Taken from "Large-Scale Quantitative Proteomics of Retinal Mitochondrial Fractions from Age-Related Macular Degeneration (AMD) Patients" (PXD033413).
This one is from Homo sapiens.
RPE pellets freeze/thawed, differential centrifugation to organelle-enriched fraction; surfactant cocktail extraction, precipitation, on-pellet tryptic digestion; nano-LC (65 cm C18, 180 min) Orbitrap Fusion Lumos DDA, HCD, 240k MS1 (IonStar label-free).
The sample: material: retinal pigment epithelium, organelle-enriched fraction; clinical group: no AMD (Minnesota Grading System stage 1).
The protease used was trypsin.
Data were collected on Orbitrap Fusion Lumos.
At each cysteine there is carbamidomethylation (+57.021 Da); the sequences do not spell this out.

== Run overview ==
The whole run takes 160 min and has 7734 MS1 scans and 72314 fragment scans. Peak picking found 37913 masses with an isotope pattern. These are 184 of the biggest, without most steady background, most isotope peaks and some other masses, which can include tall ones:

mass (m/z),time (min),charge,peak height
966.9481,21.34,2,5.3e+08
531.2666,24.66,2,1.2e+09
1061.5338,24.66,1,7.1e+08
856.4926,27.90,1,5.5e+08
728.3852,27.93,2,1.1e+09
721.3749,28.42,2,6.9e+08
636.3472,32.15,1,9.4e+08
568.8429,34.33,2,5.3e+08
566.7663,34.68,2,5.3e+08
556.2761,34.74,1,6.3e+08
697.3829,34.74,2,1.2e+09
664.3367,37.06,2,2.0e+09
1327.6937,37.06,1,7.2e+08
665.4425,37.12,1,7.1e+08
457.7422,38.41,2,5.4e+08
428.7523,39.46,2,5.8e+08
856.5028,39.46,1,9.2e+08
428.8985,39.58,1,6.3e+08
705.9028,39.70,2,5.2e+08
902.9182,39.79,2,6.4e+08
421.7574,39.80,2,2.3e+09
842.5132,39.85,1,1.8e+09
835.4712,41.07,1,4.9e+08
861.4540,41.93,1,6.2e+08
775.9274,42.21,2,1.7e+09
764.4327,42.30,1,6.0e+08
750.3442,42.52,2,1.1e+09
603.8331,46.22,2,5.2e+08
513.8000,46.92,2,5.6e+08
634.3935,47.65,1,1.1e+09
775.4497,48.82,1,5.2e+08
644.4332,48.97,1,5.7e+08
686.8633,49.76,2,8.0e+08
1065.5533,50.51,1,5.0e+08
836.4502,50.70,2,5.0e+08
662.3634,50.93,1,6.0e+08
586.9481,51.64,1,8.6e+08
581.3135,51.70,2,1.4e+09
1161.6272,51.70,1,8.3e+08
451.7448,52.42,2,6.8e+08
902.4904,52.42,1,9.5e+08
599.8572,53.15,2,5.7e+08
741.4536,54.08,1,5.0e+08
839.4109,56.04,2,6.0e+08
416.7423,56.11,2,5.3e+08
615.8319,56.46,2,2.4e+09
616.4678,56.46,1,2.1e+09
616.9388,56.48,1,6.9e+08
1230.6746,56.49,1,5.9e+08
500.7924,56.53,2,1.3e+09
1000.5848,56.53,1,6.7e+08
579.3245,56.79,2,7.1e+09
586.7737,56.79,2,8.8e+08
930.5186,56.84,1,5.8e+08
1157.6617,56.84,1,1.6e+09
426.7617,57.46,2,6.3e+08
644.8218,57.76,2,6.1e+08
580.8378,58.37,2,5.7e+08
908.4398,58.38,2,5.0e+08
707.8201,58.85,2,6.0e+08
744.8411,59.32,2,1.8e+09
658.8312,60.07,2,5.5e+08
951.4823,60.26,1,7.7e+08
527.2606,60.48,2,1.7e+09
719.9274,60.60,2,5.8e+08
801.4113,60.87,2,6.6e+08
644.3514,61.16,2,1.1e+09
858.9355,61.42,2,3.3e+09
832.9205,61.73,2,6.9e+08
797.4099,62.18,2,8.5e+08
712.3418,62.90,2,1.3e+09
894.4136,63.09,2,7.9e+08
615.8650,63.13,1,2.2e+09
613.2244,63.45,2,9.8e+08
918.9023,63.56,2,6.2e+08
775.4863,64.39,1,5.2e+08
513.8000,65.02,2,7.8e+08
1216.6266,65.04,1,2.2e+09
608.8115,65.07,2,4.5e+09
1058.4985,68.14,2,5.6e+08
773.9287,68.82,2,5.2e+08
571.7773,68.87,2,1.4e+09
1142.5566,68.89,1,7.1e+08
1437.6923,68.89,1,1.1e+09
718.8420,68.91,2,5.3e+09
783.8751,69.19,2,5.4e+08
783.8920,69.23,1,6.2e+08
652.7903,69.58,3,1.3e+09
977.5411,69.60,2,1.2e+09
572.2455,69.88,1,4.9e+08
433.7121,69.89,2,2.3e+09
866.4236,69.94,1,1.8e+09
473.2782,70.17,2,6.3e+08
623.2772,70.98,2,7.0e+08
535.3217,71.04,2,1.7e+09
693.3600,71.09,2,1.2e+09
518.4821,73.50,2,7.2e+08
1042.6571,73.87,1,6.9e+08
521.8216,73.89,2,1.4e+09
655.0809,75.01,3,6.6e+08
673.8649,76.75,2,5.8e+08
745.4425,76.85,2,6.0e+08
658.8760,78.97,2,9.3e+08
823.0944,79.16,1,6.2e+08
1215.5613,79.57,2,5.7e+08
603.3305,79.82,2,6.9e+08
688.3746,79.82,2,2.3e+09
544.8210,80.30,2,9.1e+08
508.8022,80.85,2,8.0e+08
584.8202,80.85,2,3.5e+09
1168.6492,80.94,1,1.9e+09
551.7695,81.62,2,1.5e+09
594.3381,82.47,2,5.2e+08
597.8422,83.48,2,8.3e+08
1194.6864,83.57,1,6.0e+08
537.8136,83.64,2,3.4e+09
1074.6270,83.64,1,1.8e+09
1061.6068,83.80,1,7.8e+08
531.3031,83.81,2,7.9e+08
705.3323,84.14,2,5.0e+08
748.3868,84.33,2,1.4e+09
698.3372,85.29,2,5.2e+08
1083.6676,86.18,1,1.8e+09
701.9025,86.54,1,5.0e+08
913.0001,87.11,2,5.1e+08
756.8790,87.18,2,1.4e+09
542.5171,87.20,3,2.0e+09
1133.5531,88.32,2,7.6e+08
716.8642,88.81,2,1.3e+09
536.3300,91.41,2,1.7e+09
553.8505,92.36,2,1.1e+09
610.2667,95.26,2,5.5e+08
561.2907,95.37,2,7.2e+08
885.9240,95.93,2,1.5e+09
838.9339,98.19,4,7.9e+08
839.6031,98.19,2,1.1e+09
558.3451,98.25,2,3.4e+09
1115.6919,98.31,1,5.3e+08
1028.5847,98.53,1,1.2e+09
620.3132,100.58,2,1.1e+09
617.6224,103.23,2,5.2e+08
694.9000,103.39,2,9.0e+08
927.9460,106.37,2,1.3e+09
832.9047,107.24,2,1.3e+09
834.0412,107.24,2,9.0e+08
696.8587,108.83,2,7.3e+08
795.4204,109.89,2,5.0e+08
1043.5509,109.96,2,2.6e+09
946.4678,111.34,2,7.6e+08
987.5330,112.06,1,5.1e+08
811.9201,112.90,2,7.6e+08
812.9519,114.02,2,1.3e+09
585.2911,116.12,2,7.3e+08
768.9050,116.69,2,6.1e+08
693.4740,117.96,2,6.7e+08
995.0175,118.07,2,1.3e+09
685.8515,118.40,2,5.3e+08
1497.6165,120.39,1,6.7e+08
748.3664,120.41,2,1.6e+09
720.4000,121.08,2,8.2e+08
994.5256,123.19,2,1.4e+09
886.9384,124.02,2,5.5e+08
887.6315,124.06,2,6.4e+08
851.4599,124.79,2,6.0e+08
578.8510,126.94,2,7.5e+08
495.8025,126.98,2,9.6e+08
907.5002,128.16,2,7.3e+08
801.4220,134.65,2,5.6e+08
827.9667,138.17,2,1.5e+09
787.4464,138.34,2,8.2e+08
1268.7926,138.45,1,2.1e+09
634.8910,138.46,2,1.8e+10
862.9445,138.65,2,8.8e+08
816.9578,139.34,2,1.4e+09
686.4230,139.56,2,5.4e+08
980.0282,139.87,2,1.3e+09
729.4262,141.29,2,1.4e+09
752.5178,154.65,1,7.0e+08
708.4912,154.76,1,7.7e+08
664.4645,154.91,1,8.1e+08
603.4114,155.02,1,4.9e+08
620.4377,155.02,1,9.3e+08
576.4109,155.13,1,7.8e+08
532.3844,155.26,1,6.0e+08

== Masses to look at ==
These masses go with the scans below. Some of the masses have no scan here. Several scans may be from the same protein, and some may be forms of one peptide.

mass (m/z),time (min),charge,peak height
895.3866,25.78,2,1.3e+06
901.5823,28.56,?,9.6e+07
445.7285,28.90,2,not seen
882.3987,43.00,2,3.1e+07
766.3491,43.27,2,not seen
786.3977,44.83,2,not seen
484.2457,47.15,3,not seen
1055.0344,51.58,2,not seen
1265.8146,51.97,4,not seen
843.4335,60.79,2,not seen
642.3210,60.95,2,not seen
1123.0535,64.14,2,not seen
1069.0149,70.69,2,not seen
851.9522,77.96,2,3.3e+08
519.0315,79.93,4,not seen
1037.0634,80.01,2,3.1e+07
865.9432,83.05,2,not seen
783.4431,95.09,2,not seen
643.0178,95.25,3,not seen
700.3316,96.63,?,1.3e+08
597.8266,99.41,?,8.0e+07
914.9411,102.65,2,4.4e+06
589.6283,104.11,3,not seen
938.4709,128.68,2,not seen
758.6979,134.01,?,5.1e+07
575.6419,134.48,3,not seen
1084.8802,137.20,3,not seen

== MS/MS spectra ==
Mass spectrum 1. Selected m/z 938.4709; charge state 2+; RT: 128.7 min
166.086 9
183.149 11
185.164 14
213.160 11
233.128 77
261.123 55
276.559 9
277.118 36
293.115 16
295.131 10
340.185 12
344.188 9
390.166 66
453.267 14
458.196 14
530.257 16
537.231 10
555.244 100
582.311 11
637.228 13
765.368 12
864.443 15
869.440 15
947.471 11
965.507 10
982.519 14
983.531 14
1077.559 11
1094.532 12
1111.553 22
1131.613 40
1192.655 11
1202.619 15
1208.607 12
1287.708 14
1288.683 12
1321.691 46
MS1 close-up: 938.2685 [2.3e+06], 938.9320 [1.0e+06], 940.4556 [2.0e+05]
Ion assignments:
m/z 166.09: y1
m/z 295.13: y2
m/z 458.20: y3
m/z 555.24: y4
m/z 765.37: y6
m/z 530.26: b5
m/z 869.44: b8
m/z 982.52: b9
m/z 1111.55: b10
m/z 1208.61: b11
m/z 1321.69: b12
m/z 277.12: y2-H2O
m/z 537.23: y4-H2O
m/z 965.51: b9-NH3
m/z 1094.53: b10-NH3
m/z 233.13: internal PY-CO
m/z 261.12: internal PY
m/z 293.12: internal YE
m/z 340.19: internal PEL
m/z 390.17: internal PYE
m/z 453.27: internal PELL
m/z 582.31: internal PELLE
m/z 983.53: b9+i
Proposed peptide: TNGKEPELLEPIPYEF
ID confidence: 0.99
Competing matches: n/a
Protein: Large ribosomal subunit protein eL21 (RPL21, P46778)

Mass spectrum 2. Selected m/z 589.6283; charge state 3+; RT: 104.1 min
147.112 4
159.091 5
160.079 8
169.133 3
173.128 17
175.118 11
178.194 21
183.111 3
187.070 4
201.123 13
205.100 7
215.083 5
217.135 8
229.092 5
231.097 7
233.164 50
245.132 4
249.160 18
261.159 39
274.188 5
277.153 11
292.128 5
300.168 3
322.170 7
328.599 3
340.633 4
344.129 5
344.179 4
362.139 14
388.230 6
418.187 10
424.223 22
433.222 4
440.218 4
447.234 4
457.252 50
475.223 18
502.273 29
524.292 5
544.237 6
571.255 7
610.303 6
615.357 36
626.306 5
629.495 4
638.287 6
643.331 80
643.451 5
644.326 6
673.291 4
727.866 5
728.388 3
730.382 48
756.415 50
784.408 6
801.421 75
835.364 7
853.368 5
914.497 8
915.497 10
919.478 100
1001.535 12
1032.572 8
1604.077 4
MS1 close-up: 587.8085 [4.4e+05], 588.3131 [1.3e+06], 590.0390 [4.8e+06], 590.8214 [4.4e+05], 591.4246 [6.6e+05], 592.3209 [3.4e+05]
Ion assignments:
m/z 175.12: y1
m/z 274.19: y2
m/z 388.23: y3
m/z 502.27: y4
m/z 615.36: y5
m/z 730.38: y6
m/z 801.42: y7
m/z 914.50: y8
m/z 1001.54: y9
m/z 362.14: b3
m/z 475.22: b4
m/z 638.29: b5
m/z 853.37: b7
m/z 215.08: b2-H2O
m/z 344.13: b3-H2O
m/z 835.36: b7-H2O
m/z 205.10: a2
m/z 344.18: internal TEL
Proposed peptide: MTELYQSLADLNNVR
ID confidence: 0.99
Competing matches: n/a
Protein: Dystrophin (DMD, P11532)

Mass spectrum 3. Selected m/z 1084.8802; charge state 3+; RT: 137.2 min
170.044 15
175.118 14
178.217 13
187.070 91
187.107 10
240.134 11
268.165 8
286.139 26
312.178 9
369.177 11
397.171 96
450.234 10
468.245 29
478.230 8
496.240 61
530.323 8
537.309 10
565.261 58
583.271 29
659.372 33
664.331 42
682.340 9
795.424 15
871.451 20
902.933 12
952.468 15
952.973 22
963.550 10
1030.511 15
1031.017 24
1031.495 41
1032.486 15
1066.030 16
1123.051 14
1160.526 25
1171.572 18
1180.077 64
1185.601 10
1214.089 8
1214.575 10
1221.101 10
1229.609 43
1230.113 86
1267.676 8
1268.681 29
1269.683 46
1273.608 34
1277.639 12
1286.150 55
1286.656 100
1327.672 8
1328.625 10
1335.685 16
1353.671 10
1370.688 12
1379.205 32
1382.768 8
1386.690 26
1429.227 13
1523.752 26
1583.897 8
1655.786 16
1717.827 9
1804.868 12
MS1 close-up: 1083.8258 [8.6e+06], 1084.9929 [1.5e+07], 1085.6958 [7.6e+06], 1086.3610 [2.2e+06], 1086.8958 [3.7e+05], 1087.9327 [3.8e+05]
Ion assignments:
m/z 175.12: y1
m/z 530.32: y4
m/z 659.37: y5
m/z 871.45: y7
m/z 1160.53: y9
m/z 1273.61: y10
m/z 1386.69: y11
m/z 1523.75: y12
m/z 1717.83: y14
m/z 1804.87: y15
m/z 902.93: y15(2+)
m/z 952.47: y16(2+)
m/z 1030.51: y18(2+)
m/z 1066.03: y19(2+)
m/z 1123.05: y20(2+)
m/z 1180.08: y21(2+)
m/z 1229.61: y22(2+)
m/z 1286.15: y23(2+)
m/z 1335.69: y24(2+)
m/z 1379.21: y25(2+)
m/z 397.17: b4
m/z 496.24: b5
m/z 583.27: b6
m/z 682.34: b7
m/z 795.42: b8
m/z 1171.57: y21-NH3(2+)
m/z 1221.10: y22-NH3(2+)
m/z 1277.64: y23-NH3(2+)
m/z 1370.69: y25-NH3(2+)
m/z 478.23: b5-H2O
m/z 565.26: b6-H2O
m/z 664.33: b7-H2O
m/z 240.13: a3
m/z 369.18: a4
m/z 468.25: a5
m/z 187.07: internal GE
m/z 187.11: internal VS
m/z 286.14: internal VGE
m/z 952.97: y16(2+)+i
m/z 1031.02: y18(2+)+i
m/z 1230.11: y22(2+)+i
m/z 1286.66: y23(2+)+i
Proposed peptide: [-18.0106]-EVGEVSVLVNNAGVVSGHHLLECPDELIER
ID confidence: 0.70
Competing matches: n/a
Protein: Retinol dehydrogenase 10 (RDH10, Q8IZV5), if the peptide is right

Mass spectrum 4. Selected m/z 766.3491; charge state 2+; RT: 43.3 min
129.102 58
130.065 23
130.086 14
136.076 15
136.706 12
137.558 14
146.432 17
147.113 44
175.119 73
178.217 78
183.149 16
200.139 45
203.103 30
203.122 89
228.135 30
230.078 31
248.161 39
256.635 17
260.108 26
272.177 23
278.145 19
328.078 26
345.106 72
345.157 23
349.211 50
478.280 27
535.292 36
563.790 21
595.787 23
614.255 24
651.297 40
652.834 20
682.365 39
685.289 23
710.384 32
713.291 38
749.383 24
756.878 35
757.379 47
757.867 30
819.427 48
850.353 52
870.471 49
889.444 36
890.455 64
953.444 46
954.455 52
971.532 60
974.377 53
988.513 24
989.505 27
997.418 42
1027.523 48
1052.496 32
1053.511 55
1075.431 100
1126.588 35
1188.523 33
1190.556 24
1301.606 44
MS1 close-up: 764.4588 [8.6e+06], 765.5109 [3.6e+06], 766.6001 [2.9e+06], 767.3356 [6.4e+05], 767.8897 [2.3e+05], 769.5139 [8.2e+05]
Ion assignments:
m/z 147.11: y1
m/z 248.16: y2
m/z 349.21: y3
m/z 535.29: y4
m/z 682.37: y5
m/z 819.43: y6
m/z 890.46: y7
m/z 1027.52: y8
m/z 1301.61: y10
m/z 651.30: y10(2+)
m/z 345.16: b3
m/z 713.29: b6
m/z 850.35: b7
m/z 997.42: b8
m/z 129.10: y1-H2O
m/z 130.09: y1-NH3
m/z 203.12: a2
Proposed peptide: MVNCHAHFWTTK
ID confidence: 0.99
Competing matches: n/a
Protein: Retinol dehydrogenase 10 (RDH10, Q8IZV5)

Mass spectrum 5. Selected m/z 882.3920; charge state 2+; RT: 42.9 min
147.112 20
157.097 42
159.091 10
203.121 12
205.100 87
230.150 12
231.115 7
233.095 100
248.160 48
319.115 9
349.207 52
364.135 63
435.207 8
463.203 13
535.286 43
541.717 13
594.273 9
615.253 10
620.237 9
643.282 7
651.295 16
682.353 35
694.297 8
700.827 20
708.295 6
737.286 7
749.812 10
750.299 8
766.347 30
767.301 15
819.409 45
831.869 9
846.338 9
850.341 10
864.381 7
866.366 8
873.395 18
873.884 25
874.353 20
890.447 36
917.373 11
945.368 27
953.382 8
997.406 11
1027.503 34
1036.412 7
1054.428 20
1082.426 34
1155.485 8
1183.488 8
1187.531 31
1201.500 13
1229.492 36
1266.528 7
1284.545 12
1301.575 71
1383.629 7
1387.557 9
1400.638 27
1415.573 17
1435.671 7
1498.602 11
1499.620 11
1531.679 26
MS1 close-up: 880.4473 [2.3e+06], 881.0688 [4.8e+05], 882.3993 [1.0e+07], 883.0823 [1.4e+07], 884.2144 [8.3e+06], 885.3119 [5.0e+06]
Compared with scan 4, this peptide measures about 232.09 Da heavier. The peaks in common include that scan's y2, y3, y4, y5, y6, y7, y8 and y10(2+). Shifted by that mass: that scan's b6 to 945.37 (b8 here), b7 to 1082.43 (b9 here), b8 to 1229.49 (b10 here).
Ion assignments:
m/z 147.11: y1
m/z 248.16: y2
m/z 349.21: y3
m/z 535.29: y4
m/z 682.35: y5
m/z 819.41: y6
m/z 890.45: y7
m/z 1027.50: y8
m/z 1187.53: y9
m/z 594.27: y9(2+)
m/z 1301.58: y10
m/z 651.30: y10(2+)
m/z 1400.64: y11
m/z 700.83: y11(2+)
m/z 1531.68: y12
m/z 766.35: y12(2+)
m/z 831.87: y13(2+)
m/z 233.10: b2
m/z 364.14: b3
m/z 463.20: b4
m/z 737.29: b6
m/z 945.37: b8
m/z 1082.43: b9
m/z 541.72: b9(2+)
m/z 1229.49: b10
m/z 615.25: b10(2+)
m/z 1415.57: b11
m/z 708.30: b11(2+)
m/z 230.15: y2-H2O
m/z 1284.55: y10-NH3
m/z 1383.63: y11-NH3
m/z 1498.60: b12-H2O
m/z 749.81: b12-H2O(2+)
m/z 750.30: b12-NH3(2+)
m/z 205.10: a2
m/z 435.21: a4
m/z 917.37: a8
m/z 1054.43: a9
m/z 1201.50: a10
m/z 873.40: prec-H2O(2+)
m/z 873.88: prec-NH3(2+)
m/z 203.12: internal MV-CO
m/z 231.12: internal MV
m/z 159.09: imm W
Proposed peptide: TMMVNCHAHFWTTK
ID confidence: 0.99
Competing matches: n/a
Protein: Retinol dehydrogenase 10 (RDH10, Q8IZV5)

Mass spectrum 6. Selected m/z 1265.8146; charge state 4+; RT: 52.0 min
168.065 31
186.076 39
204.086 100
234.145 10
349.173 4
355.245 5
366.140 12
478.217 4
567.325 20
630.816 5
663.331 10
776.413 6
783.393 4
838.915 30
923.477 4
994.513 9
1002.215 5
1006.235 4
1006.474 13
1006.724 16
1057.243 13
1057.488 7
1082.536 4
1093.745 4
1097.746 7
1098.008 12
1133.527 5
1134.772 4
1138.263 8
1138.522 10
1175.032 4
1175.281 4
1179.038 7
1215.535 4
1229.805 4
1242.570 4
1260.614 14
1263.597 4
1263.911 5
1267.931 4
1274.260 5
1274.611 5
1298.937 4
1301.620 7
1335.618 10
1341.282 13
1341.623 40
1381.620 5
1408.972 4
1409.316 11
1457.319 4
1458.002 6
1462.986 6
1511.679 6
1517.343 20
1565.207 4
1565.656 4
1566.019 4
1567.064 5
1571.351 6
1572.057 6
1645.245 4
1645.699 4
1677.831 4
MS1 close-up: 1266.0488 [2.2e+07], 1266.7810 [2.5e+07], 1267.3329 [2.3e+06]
Ion assignments:
m/z 234.15: y2
m/z 349.17: y3
m/z 478.22: y4
m/z 663.33: y6
m/z 776.41: y7
m/z 923.48: y8
m/z 994.51: y9
m/z 1260.61: y11
m/z 630.82: y11(2+)
m/z 1242.57: y21(2+)
m/z 355.25: b3
m/z 567.33: b5
m/z 783.39: b7
m/z 1082.54: b10
m/z 838.92: b15(2+)
m/z 168.07: ox HexNAc-2H2O
m/z 186.08: ox HexNAc-H2O
m/z 204.09: ox HexNAc
m/z 366.14: ox HexHexNAc
m/z 1006.24: Y1(4+)
m/z 1341.28: Y1(3+)
m/z 1408.97: Y2(3+)
m/z 1462.99: Y3(3+)
m/z 1341.62: Y1(3+)+i
m/z 1409.32: Y2(3+)+i
Proposed peptide: VVRPDSELGERPPEDN[+1241.4545]QSFQYDHEAFLGKEDSK
ID confidence: 0.90
Competing matches: n/a
Protein: Reticulocalbin-1 (RCN1, Q15293)

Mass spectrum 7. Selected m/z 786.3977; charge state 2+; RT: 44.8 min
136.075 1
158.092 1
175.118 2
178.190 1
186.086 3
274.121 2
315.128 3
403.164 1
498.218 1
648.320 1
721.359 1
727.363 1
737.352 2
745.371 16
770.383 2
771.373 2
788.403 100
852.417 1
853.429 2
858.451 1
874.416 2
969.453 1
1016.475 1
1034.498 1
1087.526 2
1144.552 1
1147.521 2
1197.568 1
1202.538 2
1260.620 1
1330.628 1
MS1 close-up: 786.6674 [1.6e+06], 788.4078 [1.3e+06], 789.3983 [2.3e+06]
Ion assignments: no ion series assigned
Proposed peptide: not identified

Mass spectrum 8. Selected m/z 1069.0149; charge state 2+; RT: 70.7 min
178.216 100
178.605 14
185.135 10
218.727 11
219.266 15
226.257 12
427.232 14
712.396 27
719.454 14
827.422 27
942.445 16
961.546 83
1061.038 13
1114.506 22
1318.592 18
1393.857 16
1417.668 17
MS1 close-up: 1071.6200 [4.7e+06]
Ion assignments:
m/z 712.40: b6
m/z 827.42: b7
m/z 942.45: b8
m/z 1114.51: b10
m/z 1318.59: b12
m/z 1417.67: b13
Proposed peptide: IVDRIDN[+0.9840]DGDGFVTTEELK
ID confidence: 0.90
Competing matches: n/a
Protein: Reticulocalbin-1 (RCN1, Q15293)

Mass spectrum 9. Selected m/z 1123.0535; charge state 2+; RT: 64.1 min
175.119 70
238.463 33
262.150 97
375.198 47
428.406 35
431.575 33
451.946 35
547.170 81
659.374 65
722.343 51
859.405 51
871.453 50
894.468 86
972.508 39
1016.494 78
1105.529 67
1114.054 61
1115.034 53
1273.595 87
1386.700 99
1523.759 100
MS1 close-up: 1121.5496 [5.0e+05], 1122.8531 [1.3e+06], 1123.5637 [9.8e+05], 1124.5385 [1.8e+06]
Ion assignments:
m/z 175.12: y1
m/z 659.37: y5
m/z 871.45: y7
m/z 1386.70: y11
m/z 1523.76: y12
m/z 972.51: b10
m/z 1114.05: prec-H2O(2+)
Proposed peptide: NAGVVSGHHLLECPDELIER
ID confidence: 0.90
Competing matches: n/a
Protein: Retinol dehydrogenase 10 (RDH10, Q8IZV5)

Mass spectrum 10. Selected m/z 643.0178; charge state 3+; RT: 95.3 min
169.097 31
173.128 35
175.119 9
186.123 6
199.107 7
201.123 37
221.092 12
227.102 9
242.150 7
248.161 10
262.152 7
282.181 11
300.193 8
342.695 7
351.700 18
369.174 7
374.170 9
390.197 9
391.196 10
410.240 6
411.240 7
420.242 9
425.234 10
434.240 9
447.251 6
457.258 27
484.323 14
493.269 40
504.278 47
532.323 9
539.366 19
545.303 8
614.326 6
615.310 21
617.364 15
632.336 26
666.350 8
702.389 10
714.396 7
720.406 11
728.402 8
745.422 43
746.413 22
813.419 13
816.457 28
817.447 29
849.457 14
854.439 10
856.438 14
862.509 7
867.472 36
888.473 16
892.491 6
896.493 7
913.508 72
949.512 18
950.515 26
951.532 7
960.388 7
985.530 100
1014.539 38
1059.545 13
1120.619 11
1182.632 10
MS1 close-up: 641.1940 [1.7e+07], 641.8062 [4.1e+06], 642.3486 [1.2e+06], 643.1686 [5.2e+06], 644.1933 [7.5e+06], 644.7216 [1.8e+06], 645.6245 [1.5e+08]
Ion assignments:
m/z 248.16: y2
m/z 447.25: y4
m/z 504.28: y5
m/z 632.34: y6
m/z 745.42: y7
m/z 816.46: y8
m/z 913.51: y9
m/z 457.26: y9(2+)
m/z 169.10: b2
m/z 282.18: b3
m/z 532.32: b5
m/z 720.41: b7
m/z 867.47: b8
m/z 434.24: b8(2+)
m/z 1014.54: b9
m/z 1182.63: b11
m/z 614.33: y6-H2O
m/z 615.31: y6-NH3
m/z 702.39: b7-H2O
m/z 351.70: b7-H2O(2+)
m/z 849.46: b8-H2O
m/z 425.23: b8-H2O(2+)
m/z 242.15: internal LQ
m/z 410.24: internal PALQ
Proposed peptide: PALLHSTFFPALQGAQTK
ID confidence: 0.99
Competing matches: n/a
Protein: Tryptophan--tRNA ligase, cytoplasmic (WARS1, P23381)

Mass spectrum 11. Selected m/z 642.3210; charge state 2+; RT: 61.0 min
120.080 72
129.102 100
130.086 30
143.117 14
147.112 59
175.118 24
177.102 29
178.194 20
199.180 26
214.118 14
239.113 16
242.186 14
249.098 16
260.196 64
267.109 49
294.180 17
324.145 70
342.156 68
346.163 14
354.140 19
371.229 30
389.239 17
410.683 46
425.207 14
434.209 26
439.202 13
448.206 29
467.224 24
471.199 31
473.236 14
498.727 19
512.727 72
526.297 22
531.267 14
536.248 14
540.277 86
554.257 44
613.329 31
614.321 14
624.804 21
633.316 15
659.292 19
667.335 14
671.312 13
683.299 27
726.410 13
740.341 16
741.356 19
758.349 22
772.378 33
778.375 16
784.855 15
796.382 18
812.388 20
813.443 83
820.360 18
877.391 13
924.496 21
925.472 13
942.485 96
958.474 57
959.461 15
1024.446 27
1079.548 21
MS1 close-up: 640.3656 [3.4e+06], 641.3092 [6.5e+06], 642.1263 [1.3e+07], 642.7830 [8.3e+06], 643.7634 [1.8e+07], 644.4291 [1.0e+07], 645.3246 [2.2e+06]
Ion assignments:
m/z 147.11: y1
m/z 260.20: y2
m/z 389.24: y3
m/z 526.30: y4
m/z 613.33: y5
m/z 726.41: y6
m/z 813.44: y7
m/z 942.49: y8
m/z 1079.55: y9
m/z 540.28: y9(2+)
m/z 342.16: b3
m/z 471.20: b4
m/z 671.31: b6
m/z 758.35: b7
m/z 448.21: b8(2+)
m/z 1024.45: b9
m/z 512.73: b9(2+)
m/z 129.10: y1-H2O
m/z 130.09: y1-NH3
m/z 242.19: y2-H2O
m/z 371.23: y3-H2O
m/z 531.27: y9-H2O(2+)
m/z 324.15: b3-H2O
m/z 740.34: b7-H2O
m/z 877.39: b8-H2O
m/z 439.20: b8-H2O(2+)
m/z 177.10: a2
m/z 633.32: prec-H2O(2+)
m/z 239.11: internal HE-CO
m/z 249.10: internal HE-H2O
m/z 267.11: internal HE
m/z 354.14: internal HES
m/z 467.22: internal HESL
m/z 120.08: imm F
Proposed peptide: GFHESLSHELK
ID confidence: 0.99
Competing matches: n/a
Protein: Retinol dehydrogenase 10 (RDH10, Q8IZV5)

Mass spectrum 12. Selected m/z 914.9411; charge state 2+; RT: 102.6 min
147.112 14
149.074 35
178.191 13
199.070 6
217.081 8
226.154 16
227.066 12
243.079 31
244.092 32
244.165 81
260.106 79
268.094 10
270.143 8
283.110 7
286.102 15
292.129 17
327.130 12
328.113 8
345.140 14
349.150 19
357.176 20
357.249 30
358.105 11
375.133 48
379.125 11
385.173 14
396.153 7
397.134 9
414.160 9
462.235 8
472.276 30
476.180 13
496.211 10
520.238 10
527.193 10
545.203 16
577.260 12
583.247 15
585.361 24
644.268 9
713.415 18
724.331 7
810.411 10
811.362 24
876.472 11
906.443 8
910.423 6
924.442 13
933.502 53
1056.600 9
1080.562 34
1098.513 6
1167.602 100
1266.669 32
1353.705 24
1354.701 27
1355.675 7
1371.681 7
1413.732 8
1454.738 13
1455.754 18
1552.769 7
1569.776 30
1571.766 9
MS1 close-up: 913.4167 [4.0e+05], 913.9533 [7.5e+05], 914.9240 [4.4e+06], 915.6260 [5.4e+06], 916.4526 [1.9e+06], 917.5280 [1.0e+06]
Ion assignments:
m/z 147.11: y1
m/z 244.17: y2
m/z 357.25: y3
m/z 472.28: y4
m/z 585.36: y5
m/z 713.42: y6
m/z 933.50: y8
m/z 1080.56: y9
m/z 1167.60: y10
m/z 1266.67: y11
m/z 1353.71: y12
m/z 1454.74: y13
m/z 1569.78: y14
m/z 260.11: b2
m/z 375.13: b3
m/z 476.18: b4
m/z 226.15: y2-H2O
m/z 243.08: b2-NH3
m/z 358.11: b3-NH3
m/z 545.20: b5-H2O
m/z 644.27: b6-H2O
m/z 199.07: internal DT-H2O
m/z 217.08: internal DT
m/z 244.09: internal QD
m/z 292.13: internal YQ
m/z 327.13: internal QDT-H2O
m/z 345.14: internal QDT
m/z 349.15: internal GYQ
m/z 357.18: internal QLD
m/z 462.24: internal GYQL
m/z 520.24: internal YQLD
m/z 1354.70: y12+i
m/z 1455.75: y13+i
Proposed peptide: MQDTSVSFGYQLDLPK
ID confidence: 0.99
Competing matches: n/a
Protein: Mitochondrial import receptor subunit TOM40 homolog (TOMM40, O96008)

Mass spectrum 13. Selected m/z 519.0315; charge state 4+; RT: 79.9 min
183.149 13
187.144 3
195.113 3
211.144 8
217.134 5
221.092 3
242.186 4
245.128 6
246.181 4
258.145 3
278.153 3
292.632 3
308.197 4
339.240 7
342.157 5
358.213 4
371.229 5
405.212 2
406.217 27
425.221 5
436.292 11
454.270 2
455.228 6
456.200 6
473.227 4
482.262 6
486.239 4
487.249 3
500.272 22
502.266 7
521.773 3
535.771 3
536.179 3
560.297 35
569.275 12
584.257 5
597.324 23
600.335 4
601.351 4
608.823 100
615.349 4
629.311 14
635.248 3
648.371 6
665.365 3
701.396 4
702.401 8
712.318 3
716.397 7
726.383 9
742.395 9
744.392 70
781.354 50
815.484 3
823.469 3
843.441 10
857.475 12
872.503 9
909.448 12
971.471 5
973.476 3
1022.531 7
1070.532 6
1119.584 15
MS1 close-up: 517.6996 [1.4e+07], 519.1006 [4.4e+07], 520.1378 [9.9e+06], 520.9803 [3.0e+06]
Ion assignments:
m/z 246.18: y2
m/z 569.28: y4
m/z 781.35: y6
m/z 909.45: y7
m/z 455.23: y7(2+)
m/z 1022.53: y8
m/z 1119.58: y9
m/z 560.30: y9(2+)
m/z 608.82: y10(2+)
m/z 665.37: y11(2+)
m/z 258.15: b2
m/z 371.23: b3
m/z 500.27: b4
m/z 597.32: b5
m/z 744.39: b6
m/z 857.48: b7
m/z 843.44: y14-NH3(2+)
m/z 482.26: b4-H2O
m/z 726.38: b6-H2O
m/z 716.40: a6
m/z 183.15: internal LP-CO
m/z 195.11: internal PP
m/z 211.14: internal LP
m/z 217.13: internal PF-CO
m/z 242.19: internal LK
m/z 245.13: internal PF
m/z 308.20: internal LPP
m/z 339.24: internal PLK
m/z 358.21: internal PFL
m/z 436.29: internal PPLK
m/z 536.18: internal PDYC
m/z 635.25: internal PDYCV
m/z 648.37: internal PPLKPD
Proposed peptide: KEIEPFLPPLKPDYCVK
ID confidence: 0.99
Competing matches: n/a
Protein: Retinol dehydrogenase 10 (RDH10, Q8IZV5)
Apparently also in the isolation window: HGFNQQTLGFFMK, 3+, precursor 518.92. Ions: y2 278.15, b3 342.16, y3 425.22, b4 456.20, b5 584.26, y5 629.31, b6 712.32, y6 742.40

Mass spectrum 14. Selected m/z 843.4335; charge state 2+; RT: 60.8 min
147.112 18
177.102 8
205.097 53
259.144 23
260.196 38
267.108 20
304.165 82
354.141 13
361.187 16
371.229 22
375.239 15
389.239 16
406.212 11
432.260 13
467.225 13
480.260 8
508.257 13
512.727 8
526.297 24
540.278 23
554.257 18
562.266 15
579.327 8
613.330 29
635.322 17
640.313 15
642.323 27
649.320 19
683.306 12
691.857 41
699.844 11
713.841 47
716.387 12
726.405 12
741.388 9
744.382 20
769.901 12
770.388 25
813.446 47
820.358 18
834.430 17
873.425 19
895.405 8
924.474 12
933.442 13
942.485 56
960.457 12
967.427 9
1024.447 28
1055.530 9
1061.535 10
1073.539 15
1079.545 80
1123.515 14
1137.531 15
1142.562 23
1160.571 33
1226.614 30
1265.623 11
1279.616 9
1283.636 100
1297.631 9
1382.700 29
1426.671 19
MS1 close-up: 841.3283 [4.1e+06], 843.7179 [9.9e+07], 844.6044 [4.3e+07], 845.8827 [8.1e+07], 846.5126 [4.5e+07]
Compared with scan 11, this peptide measures about 402.22 Da heavier. Recurring here: scan 11's y2, y3, y4, y5, y7, y8, y9 and y9(2+). Moved by the same mass, divided by the ion's charge: scan 11's b3 to 744.38 (b7 here), b4 to 873.43 (b8 here), b6 to 1073.54 (b10 here), b7 to 1160.57 (b11 here), b8(2+) to 649.32 (b12(2+) here).
Ion assignments:
m/z 147.11: y1
m/z 260.20: y2
m/z 389.24: y3
m/z 526.30: y4
m/z 613.33: y5
m/z 813.45: y7
m/z 942.49: y8
m/z 1079.55: y9
m/z 540.28: y9(2+)
m/z 1226.61: y10
m/z 1283.64: y11
m/z 642.32: y11(2+)
m/z 1382.70: y12
m/z 691.86: y12(2+)
m/z 741.39: y13(2+)
m/z 769.90: y14(2+)
m/z 205.10: b2
m/z 304.17: b3
m/z 744.38: b7
m/z 873.43: b8
m/z 960.46: b9
m/z 1073.54: b10
m/z 1160.57: b11
m/z 1297.63: b12
m/z 649.32: b12(2+)
m/z 1426.67: b13
m/z 713.84: b13(2+)
m/z 770.39: b14(2+)
m/z 371.23: y3-H2O
m/z 924.47: y8-H2O
m/z 1061.54: y9-H2O
m/z 1265.62: y11-H2O
m/z 1055.53: b10-H2O
m/z 1142.56: b11-H2O
m/z 1279.62: b12-H2O
m/z 640.31: b12-H2O(2+)
m/z 177.10: a2
m/z 716.39: a7
m/z 834.43: prec-H2O(2+)
m/z 267.11: internal HE
m/z 354.14: internal HES
m/z 467.23: internal HESL
Proposed peptide: FGVVGFHESLSHELK
ID confidence: 0.99
Competing matches: n/a
Protein: Retinol dehydrogenase 10 (RDH10, Q8IZV5)

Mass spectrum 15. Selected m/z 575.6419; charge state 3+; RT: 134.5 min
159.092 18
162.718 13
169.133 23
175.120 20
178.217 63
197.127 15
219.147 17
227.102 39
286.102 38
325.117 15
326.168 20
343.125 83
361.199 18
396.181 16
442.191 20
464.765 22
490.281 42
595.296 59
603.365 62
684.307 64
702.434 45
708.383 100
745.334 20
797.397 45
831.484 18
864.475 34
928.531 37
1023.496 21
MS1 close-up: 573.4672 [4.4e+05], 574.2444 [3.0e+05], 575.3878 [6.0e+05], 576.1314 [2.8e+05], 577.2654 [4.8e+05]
Ion assignments:
m/z 175.12: y1
m/z 490.28: y4
m/z 603.37: y5
m/z 702.43: y6
m/z 831.48: y7
m/z 928.53: y8
m/z 464.77: y8(2+)
m/z 684.31: b5
m/z 797.40: b6
m/z 1023.50: b8
m/z 227.10: internal PE
m/z 159.09: imm W
Proposed peptide: WRDPELPEVLAMLR
ID confidence: 0.99
Competing matches: n/a
Protein: Splicing regulator ARVCF (ARVCF, O00192)

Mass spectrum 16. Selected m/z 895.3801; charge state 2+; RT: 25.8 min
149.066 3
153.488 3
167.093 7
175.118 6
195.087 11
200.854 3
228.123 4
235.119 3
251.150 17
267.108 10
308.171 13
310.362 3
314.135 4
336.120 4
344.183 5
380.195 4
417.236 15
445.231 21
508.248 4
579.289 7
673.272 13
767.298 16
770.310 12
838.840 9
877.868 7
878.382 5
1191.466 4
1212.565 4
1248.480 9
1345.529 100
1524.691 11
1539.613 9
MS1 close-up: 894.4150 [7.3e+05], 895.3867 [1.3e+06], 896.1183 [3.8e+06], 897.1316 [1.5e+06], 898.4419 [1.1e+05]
Ion assignments:
m/z 175.12: y1
m/z 579.29: y5
m/z 1191.47: y9
m/z 1248.48: y10
m/z 1345.53: y11
m/z 673.27: y11(2+)
m/z 1539.61: y13
m/z 770.31: y13(2+)
m/z 838.84: y14(2+)
m/z 251.15: b2
m/z 308.17: b3
m/z 445.23: b4
m/z 417.24: a4
m/z 167.09: internal HG-CO
m/z 195.09: internal HG
m/z 235.12: internal HP
Proposed peptide: LHGHPGCCYETAMTR
ID confidence: 0.99
Competing matches: n/a
Protein: Peroxisomal carnitine O-octanoyltransferase (CROT, Q9UKG9)

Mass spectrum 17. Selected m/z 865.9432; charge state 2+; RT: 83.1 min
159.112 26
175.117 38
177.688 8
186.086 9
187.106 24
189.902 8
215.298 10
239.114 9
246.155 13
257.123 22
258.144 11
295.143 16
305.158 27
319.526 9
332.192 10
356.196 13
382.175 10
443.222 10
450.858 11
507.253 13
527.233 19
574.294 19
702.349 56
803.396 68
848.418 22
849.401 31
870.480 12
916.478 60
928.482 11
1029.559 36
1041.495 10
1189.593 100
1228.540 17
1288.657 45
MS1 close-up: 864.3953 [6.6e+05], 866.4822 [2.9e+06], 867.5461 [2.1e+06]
Ion assignments:
m/z 175.12: y1
m/z 574.29: y6
m/z 702.35: y8
m/z 803.40: y9
m/z 916.48: y10
m/z 1029.56: y11
m/z 1189.59: y12
m/z 1288.66: y13
m/z 187.11: b2
m/z 258.14: b3
m/z 443.22: b5
m/z 928.48: b9
m/z 159.11: a2
m/z 186.09: internal GQ
m/z 257.12: internal AGQ
Proposed peptide: SVAGQVCLITGAGS[+27.9949]GLGR
ID confidence: 0.80
Competing matches: n/a
Protein: Retinol dehydrogenase 10 (RDH10, Q8IZV5), if the peptide is right

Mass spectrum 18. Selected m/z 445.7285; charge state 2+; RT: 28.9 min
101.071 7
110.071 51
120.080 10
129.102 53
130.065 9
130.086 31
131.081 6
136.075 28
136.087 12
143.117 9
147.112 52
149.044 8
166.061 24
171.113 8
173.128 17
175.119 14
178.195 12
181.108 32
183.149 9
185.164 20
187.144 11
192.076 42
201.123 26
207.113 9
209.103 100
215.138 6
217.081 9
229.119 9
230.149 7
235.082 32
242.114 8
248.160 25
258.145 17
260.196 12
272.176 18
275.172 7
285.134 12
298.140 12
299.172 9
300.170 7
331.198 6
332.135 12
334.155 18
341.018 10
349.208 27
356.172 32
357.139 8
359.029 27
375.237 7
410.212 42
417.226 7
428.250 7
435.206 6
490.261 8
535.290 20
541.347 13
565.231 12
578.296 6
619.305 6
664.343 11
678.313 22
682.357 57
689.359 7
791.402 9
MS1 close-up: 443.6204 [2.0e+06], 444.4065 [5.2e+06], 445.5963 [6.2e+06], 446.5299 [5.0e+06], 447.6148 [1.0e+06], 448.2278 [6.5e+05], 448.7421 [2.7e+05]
Relative to scan 4, the neutral mass is about 641.24 Da lighter. Recurring here: scan 4's y1, y2, y3, y4 and y5. Moved by the same mass: that scan's b8 to 356.17 (b3 here).
Ion assignments:
m/z 147.11: y1
m/z 248.16: y2
m/z 349.21: y3
m/z 535.29: y4
m/z 682.36: y5
m/z 410.21: y6(2+)
m/z 209.10: b2
m/z 356.17: b3
m/z 129.10: y1-H2O
m/z 130.09: y1-NH3
m/z 230.15: y2-H2O
m/z 331.20: y3-H2O
m/z 664.34: y5-H2O
m/z 181.11: a2
m/z 285.13: internal HF
m/z 334.16: internal FW
m/z 435.21: internal FWT
m/z 110.07: imm H
m/z 120.08: imm F
Proposed peptide: AHFWTTK
ID confidence: 0.99
Competing matches: n/a
Protein: Retinol dehydrogenase 10 (RDH10, Q8IZV5) (or a close relative)

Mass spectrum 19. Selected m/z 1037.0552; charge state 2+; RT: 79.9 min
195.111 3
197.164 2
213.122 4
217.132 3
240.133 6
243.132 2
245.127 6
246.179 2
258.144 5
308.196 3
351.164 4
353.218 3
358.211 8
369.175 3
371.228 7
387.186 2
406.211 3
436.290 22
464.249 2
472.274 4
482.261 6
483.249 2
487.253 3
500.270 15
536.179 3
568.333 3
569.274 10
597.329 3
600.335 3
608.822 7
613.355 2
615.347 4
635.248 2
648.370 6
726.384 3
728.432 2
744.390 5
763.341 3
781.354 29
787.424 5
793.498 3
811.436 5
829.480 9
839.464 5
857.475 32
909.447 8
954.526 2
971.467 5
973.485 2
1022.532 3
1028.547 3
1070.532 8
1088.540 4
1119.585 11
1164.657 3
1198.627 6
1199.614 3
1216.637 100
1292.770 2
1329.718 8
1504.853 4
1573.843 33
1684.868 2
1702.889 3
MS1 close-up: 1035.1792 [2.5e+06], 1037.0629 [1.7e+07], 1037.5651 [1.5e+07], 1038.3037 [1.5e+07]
The same neutral mass as scan 13, in a different charge state and at about the same time. The peaks in common include that scan's b7, y2, y4, y6, y7, y8, y9 and y10(2+).
Ion assignments:
m/z 246.18: y2
m/z 406.21: y3
m/z 569.27: y4
m/z 781.35: y6
m/z 909.45: y7
m/z 1022.53: y8
m/z 1119.59: y9
m/z 1216.64: y10
m/z 608.82: y10(2+)
m/z 1329.72: y11
m/z 1573.84: y13
m/z 787.42: y13(2+)
m/z 1702.89: y14
m/z 258.14: b2
m/z 371.23: b3
m/z 500.27: b4
m/z 597.33: b5
m/z 744.39: b6
m/z 857.48: b7
m/z 954.53: b8
m/z 1164.66: b10
m/z 1292.77: b11
m/z 763.34: y6-H2O
m/z 1198.63: y10-H2O
m/z 1199.61: y10-NH3
m/z 1684.87: y14-H2O
m/z 240.13: b2-H2O
m/z 353.22: b3-H2O
m/z 482.26: b4-H2O
m/z 483.25: b4-NH3
m/z 726.38: b6-H2O
m/z 839.46: b7-H2O
m/z 472.27: a4
m/z 829.48: a7
m/z 1028.55: prec-NH3(2+)
m/z 195.11: internal PP
m/z 217.13: internal PF-CO
m/z 243.13: internal EI
m/z 245.13: internal PF
m/z 308.20: internal LPP
m/z 358.21: internal PFL
m/z 436.29: internal PPLK
m/z 487.25: internal IEPF
m/z 536.18: internal PDYC
m/z 635.25: internal PDYCV
m/z 648.37: internal PPLKPD
Proposed peptide: KEIEPFLPPLKPDYCVK
ID confidence: 0.99
Competing matches: n/a
Protein: Retinol dehydrogenase 10 (RDH10, Q8IZV5)

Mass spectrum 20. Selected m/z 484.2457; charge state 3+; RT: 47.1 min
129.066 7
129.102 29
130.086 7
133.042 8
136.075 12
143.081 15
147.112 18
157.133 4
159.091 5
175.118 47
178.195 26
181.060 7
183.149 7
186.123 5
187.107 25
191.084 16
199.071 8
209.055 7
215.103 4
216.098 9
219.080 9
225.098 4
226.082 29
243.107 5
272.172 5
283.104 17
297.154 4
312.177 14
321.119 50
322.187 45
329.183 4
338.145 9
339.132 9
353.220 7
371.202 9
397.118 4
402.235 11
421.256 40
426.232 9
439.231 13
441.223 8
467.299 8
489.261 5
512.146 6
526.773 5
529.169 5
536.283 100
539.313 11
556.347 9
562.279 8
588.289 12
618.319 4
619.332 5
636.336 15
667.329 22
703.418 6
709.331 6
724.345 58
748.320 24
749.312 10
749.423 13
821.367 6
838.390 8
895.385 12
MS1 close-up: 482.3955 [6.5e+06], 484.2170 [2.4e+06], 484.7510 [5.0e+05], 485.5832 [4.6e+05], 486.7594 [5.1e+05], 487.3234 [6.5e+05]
Ion assignments:
m/z 175.12: y1
m/z 312.18: y2
m/z 441.22: y3
m/z 588.29: y4
m/z 748.32: y5
m/z 895.39: y6
m/z 556.35: b5
m/z 703.42: b6
m/z 426.23: b4-NH3
m/z 539.31: b5-NH3
m/z 133.04: imm C(cam)
Proposed peptide: KVTNLFCFEHR
ID confidence: 0.99
Competing matches: n/a
Protein: Zinc finger protein-like 1 (ZFPL1, O95159)
Apparently also in the isolation window: ENGMDVFR, 2+, precursor 484.22. Ions: y2 322.19, y3 421.26, y4 536.28, y6 724.35, y7 838.39

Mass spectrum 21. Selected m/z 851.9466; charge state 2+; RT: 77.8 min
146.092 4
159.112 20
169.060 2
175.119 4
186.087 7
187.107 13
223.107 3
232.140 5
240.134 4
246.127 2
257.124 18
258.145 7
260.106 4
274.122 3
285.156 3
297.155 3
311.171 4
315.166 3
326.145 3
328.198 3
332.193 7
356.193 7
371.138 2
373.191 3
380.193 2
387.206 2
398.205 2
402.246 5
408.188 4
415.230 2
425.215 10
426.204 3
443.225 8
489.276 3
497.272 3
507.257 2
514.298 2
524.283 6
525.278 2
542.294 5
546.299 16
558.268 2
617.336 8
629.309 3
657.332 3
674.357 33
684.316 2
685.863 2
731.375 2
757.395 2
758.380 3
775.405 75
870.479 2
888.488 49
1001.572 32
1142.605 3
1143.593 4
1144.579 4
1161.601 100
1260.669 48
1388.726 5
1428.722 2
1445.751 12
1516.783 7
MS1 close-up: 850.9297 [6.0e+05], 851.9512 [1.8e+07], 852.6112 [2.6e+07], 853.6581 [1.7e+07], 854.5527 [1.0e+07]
Ion assignments:
m/z 175.12: y1
m/z 232.14: y2
m/z 402.25: y4
m/z 489.28: y5
m/z 546.30: y6
m/z 617.34: y7
m/z 674.36: y8
m/z 775.41: y9
m/z 888.49: y10
m/z 1001.57: y11
m/z 1161.60: y12
m/z 1260.67: y13
m/z 1388.73: y14
m/z 1445.75: y15
m/z 1516.78: y16
m/z 187.11: b2
m/z 258.15: b3
m/z 315.17: b4
m/z 443.23: b5
m/z 542.29: b6
m/z 328.20: y3-NH3
m/z 657.33: y8-NH3
m/z 757.40: y9-H2O
m/z 758.38: y9-NH3
m/z 870.48: y10-H2O
m/z 1143.59: y12-H2O
m/z 1144.58: y12-NH3
m/z 685.86: y14-H2O(2+)
m/z 1428.72: y15-NH3
m/z 240.13: b3-H2O
m/z 297.16: b4-H2O
m/z 425.22: b5-H2O
m/z 524.28: b6-H2O
m/z 684.32: b7-H2O
m/z 159.11: a2
m/z 415.23: a5
m/z 514.30: a6
m/z 186.09: internal GQ
m/z 246.13: internal CL-CO
m/z 257.12: internal AGQ
m/z 260.11: internal VC
m/z 274.12: internal CL
m/z 285.16: internal GQV
m/z 356.19: internal VAGQ
m/z 373.19: internal VCL
m/z 387.21: internal CLI
Proposed peptide: SVAGQVCLITGAGSGLGR
ID confidence: 0.99
Competing matches: n/a
Protein: Retinol dehydrogenase 10 (RDH10, Q8IZV5)

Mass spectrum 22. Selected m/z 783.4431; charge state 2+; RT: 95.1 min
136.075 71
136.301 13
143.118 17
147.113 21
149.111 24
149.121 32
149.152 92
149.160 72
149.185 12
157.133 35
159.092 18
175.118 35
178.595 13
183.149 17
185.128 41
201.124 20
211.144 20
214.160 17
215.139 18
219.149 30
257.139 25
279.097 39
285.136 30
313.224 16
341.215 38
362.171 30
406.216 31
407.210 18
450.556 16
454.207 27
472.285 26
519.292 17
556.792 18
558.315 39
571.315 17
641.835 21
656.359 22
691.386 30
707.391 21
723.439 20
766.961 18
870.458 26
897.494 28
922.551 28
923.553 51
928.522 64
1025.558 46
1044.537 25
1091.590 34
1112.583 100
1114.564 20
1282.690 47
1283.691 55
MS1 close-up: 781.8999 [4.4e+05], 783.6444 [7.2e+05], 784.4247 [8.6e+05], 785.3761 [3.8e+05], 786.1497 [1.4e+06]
Ion assignments:
m/z 147.11: y1
m/z 406.22: y4
m/z 519.29: y5
m/z 656.36: y6
m/z 897.49: y8
m/z 1025.56: y10
m/z 1112.58: y11
m/z 556.79: y11(2+)
m/z 1282.69: y13
m/z 691.39: y14(2+)
m/z 185.13: b2
m/z 341.22: b4
m/z 157.13: a2
m/z 313.22: a4
m/z 1283.69: y13+i
Proposed peptide: IAVGISGAIQHLAGMK
ID confidence: 0.99
Competing matches: n/a
Protein: Electron transfer flavoprotein subunit alpha, mitochondrial (ETFA, P13804)

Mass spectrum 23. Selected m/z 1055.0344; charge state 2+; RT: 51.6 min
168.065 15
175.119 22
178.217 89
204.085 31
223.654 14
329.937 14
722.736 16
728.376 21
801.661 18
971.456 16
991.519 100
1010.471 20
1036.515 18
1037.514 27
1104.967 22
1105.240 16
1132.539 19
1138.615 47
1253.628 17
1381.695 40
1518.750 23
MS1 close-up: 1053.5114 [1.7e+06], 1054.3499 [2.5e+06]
Ion assignments:
m/z 175.12: y1
m/z 1138.62: y11
m/z 1253.63: y12
m/z 1381.70: y13
m/z 1518.75: y14
m/z 728.38: b7
m/z 971.46: b9
m/z 1010.47: b10-H2O
Proposed peptide: VYGTVAHQDGHLLVLGGCGR
ID confidence: 0.90
Competing matches: n/a
Protein: Kelch domain-containing protein 8B (KLHDC8B, Q8IXV7)

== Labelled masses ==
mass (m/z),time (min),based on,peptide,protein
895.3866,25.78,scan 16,LHGHPGCCYETAMTR,CROT
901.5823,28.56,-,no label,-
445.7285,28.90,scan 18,AHFWTTK,RDH10 (or a close relative)
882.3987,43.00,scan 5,TMMVNCHAHFWTTK,RDH10
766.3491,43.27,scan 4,MVNCHAHFWTTK,RDH10
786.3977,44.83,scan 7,no label,-
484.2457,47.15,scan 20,KVTNLFCFEHR,ZFPL1
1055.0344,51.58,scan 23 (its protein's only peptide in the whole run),VYGTVAHQDGHLLVLGGCGR,KLHDC8B (rests on one peptide)
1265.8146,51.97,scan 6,VVRPDSELGERPPEDN[+1241.4545]QSFQYDHEAFLGKEDSK,RCN1
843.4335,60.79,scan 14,FGVVGFHESLSHELK,RDH10
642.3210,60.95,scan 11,GFHESLSHELK,RDH10
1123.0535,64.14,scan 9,NAGVVSGHHLLECPDELIER,RDH10
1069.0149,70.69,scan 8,IVDRIDN[+0.9840]DGDGFVTTEELK,RCN1
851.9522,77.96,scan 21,SVAGQVCLITGAGSGLGR,RDH10
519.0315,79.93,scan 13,KEIEPFLPPLKPDYCVK,RDH10
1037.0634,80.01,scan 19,KEIEPFLPPLKPDYCVK,RDH10
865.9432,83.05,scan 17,SVAGQVCLITGAGS[+27.9949]GLGR (uncertain),"RDH10, if the peptide is right"
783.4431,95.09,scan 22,IAVGISGAIQHLAGMK,ETFA
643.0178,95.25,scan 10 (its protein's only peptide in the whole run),PALLHSTFFPALQGAQTK,WARS1 (rests on one peptide)
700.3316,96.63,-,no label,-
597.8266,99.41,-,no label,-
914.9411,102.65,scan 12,MQDTSVSFGYQLDLPK,TOMM40
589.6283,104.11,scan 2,MTELYQSLADLNNVR,DMD
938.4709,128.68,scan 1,TNGKEPELLEPIPYEF,RPL21
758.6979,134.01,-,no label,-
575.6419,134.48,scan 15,WRDPELPEVLAMLR,ARVCF
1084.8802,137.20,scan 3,[-18.0106]-EVGEVSVLVNNAGVVSGHHLLECPDELIER (uncertain),"RDH10, if the peptide is right"

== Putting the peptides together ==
- Scans 4, 5, 9, 11, 13, 14, 18, 19 and 21: 8 peptides of Retinol dehydrogenase 10 (RDH10, Q8IZV5). These scans cover residues 33-50, 145-178, 215-229 and 258-274 of its 341 residues. 1 of the peptides could also come from a close relative. Scans 3 and 17 may belong here too.
- Scans 6 and 8: 2 peptides of Reticulocalbin-1 (RCN1, Q15293). These scans cover residues 38-70 and 87-105 of its 331 residues.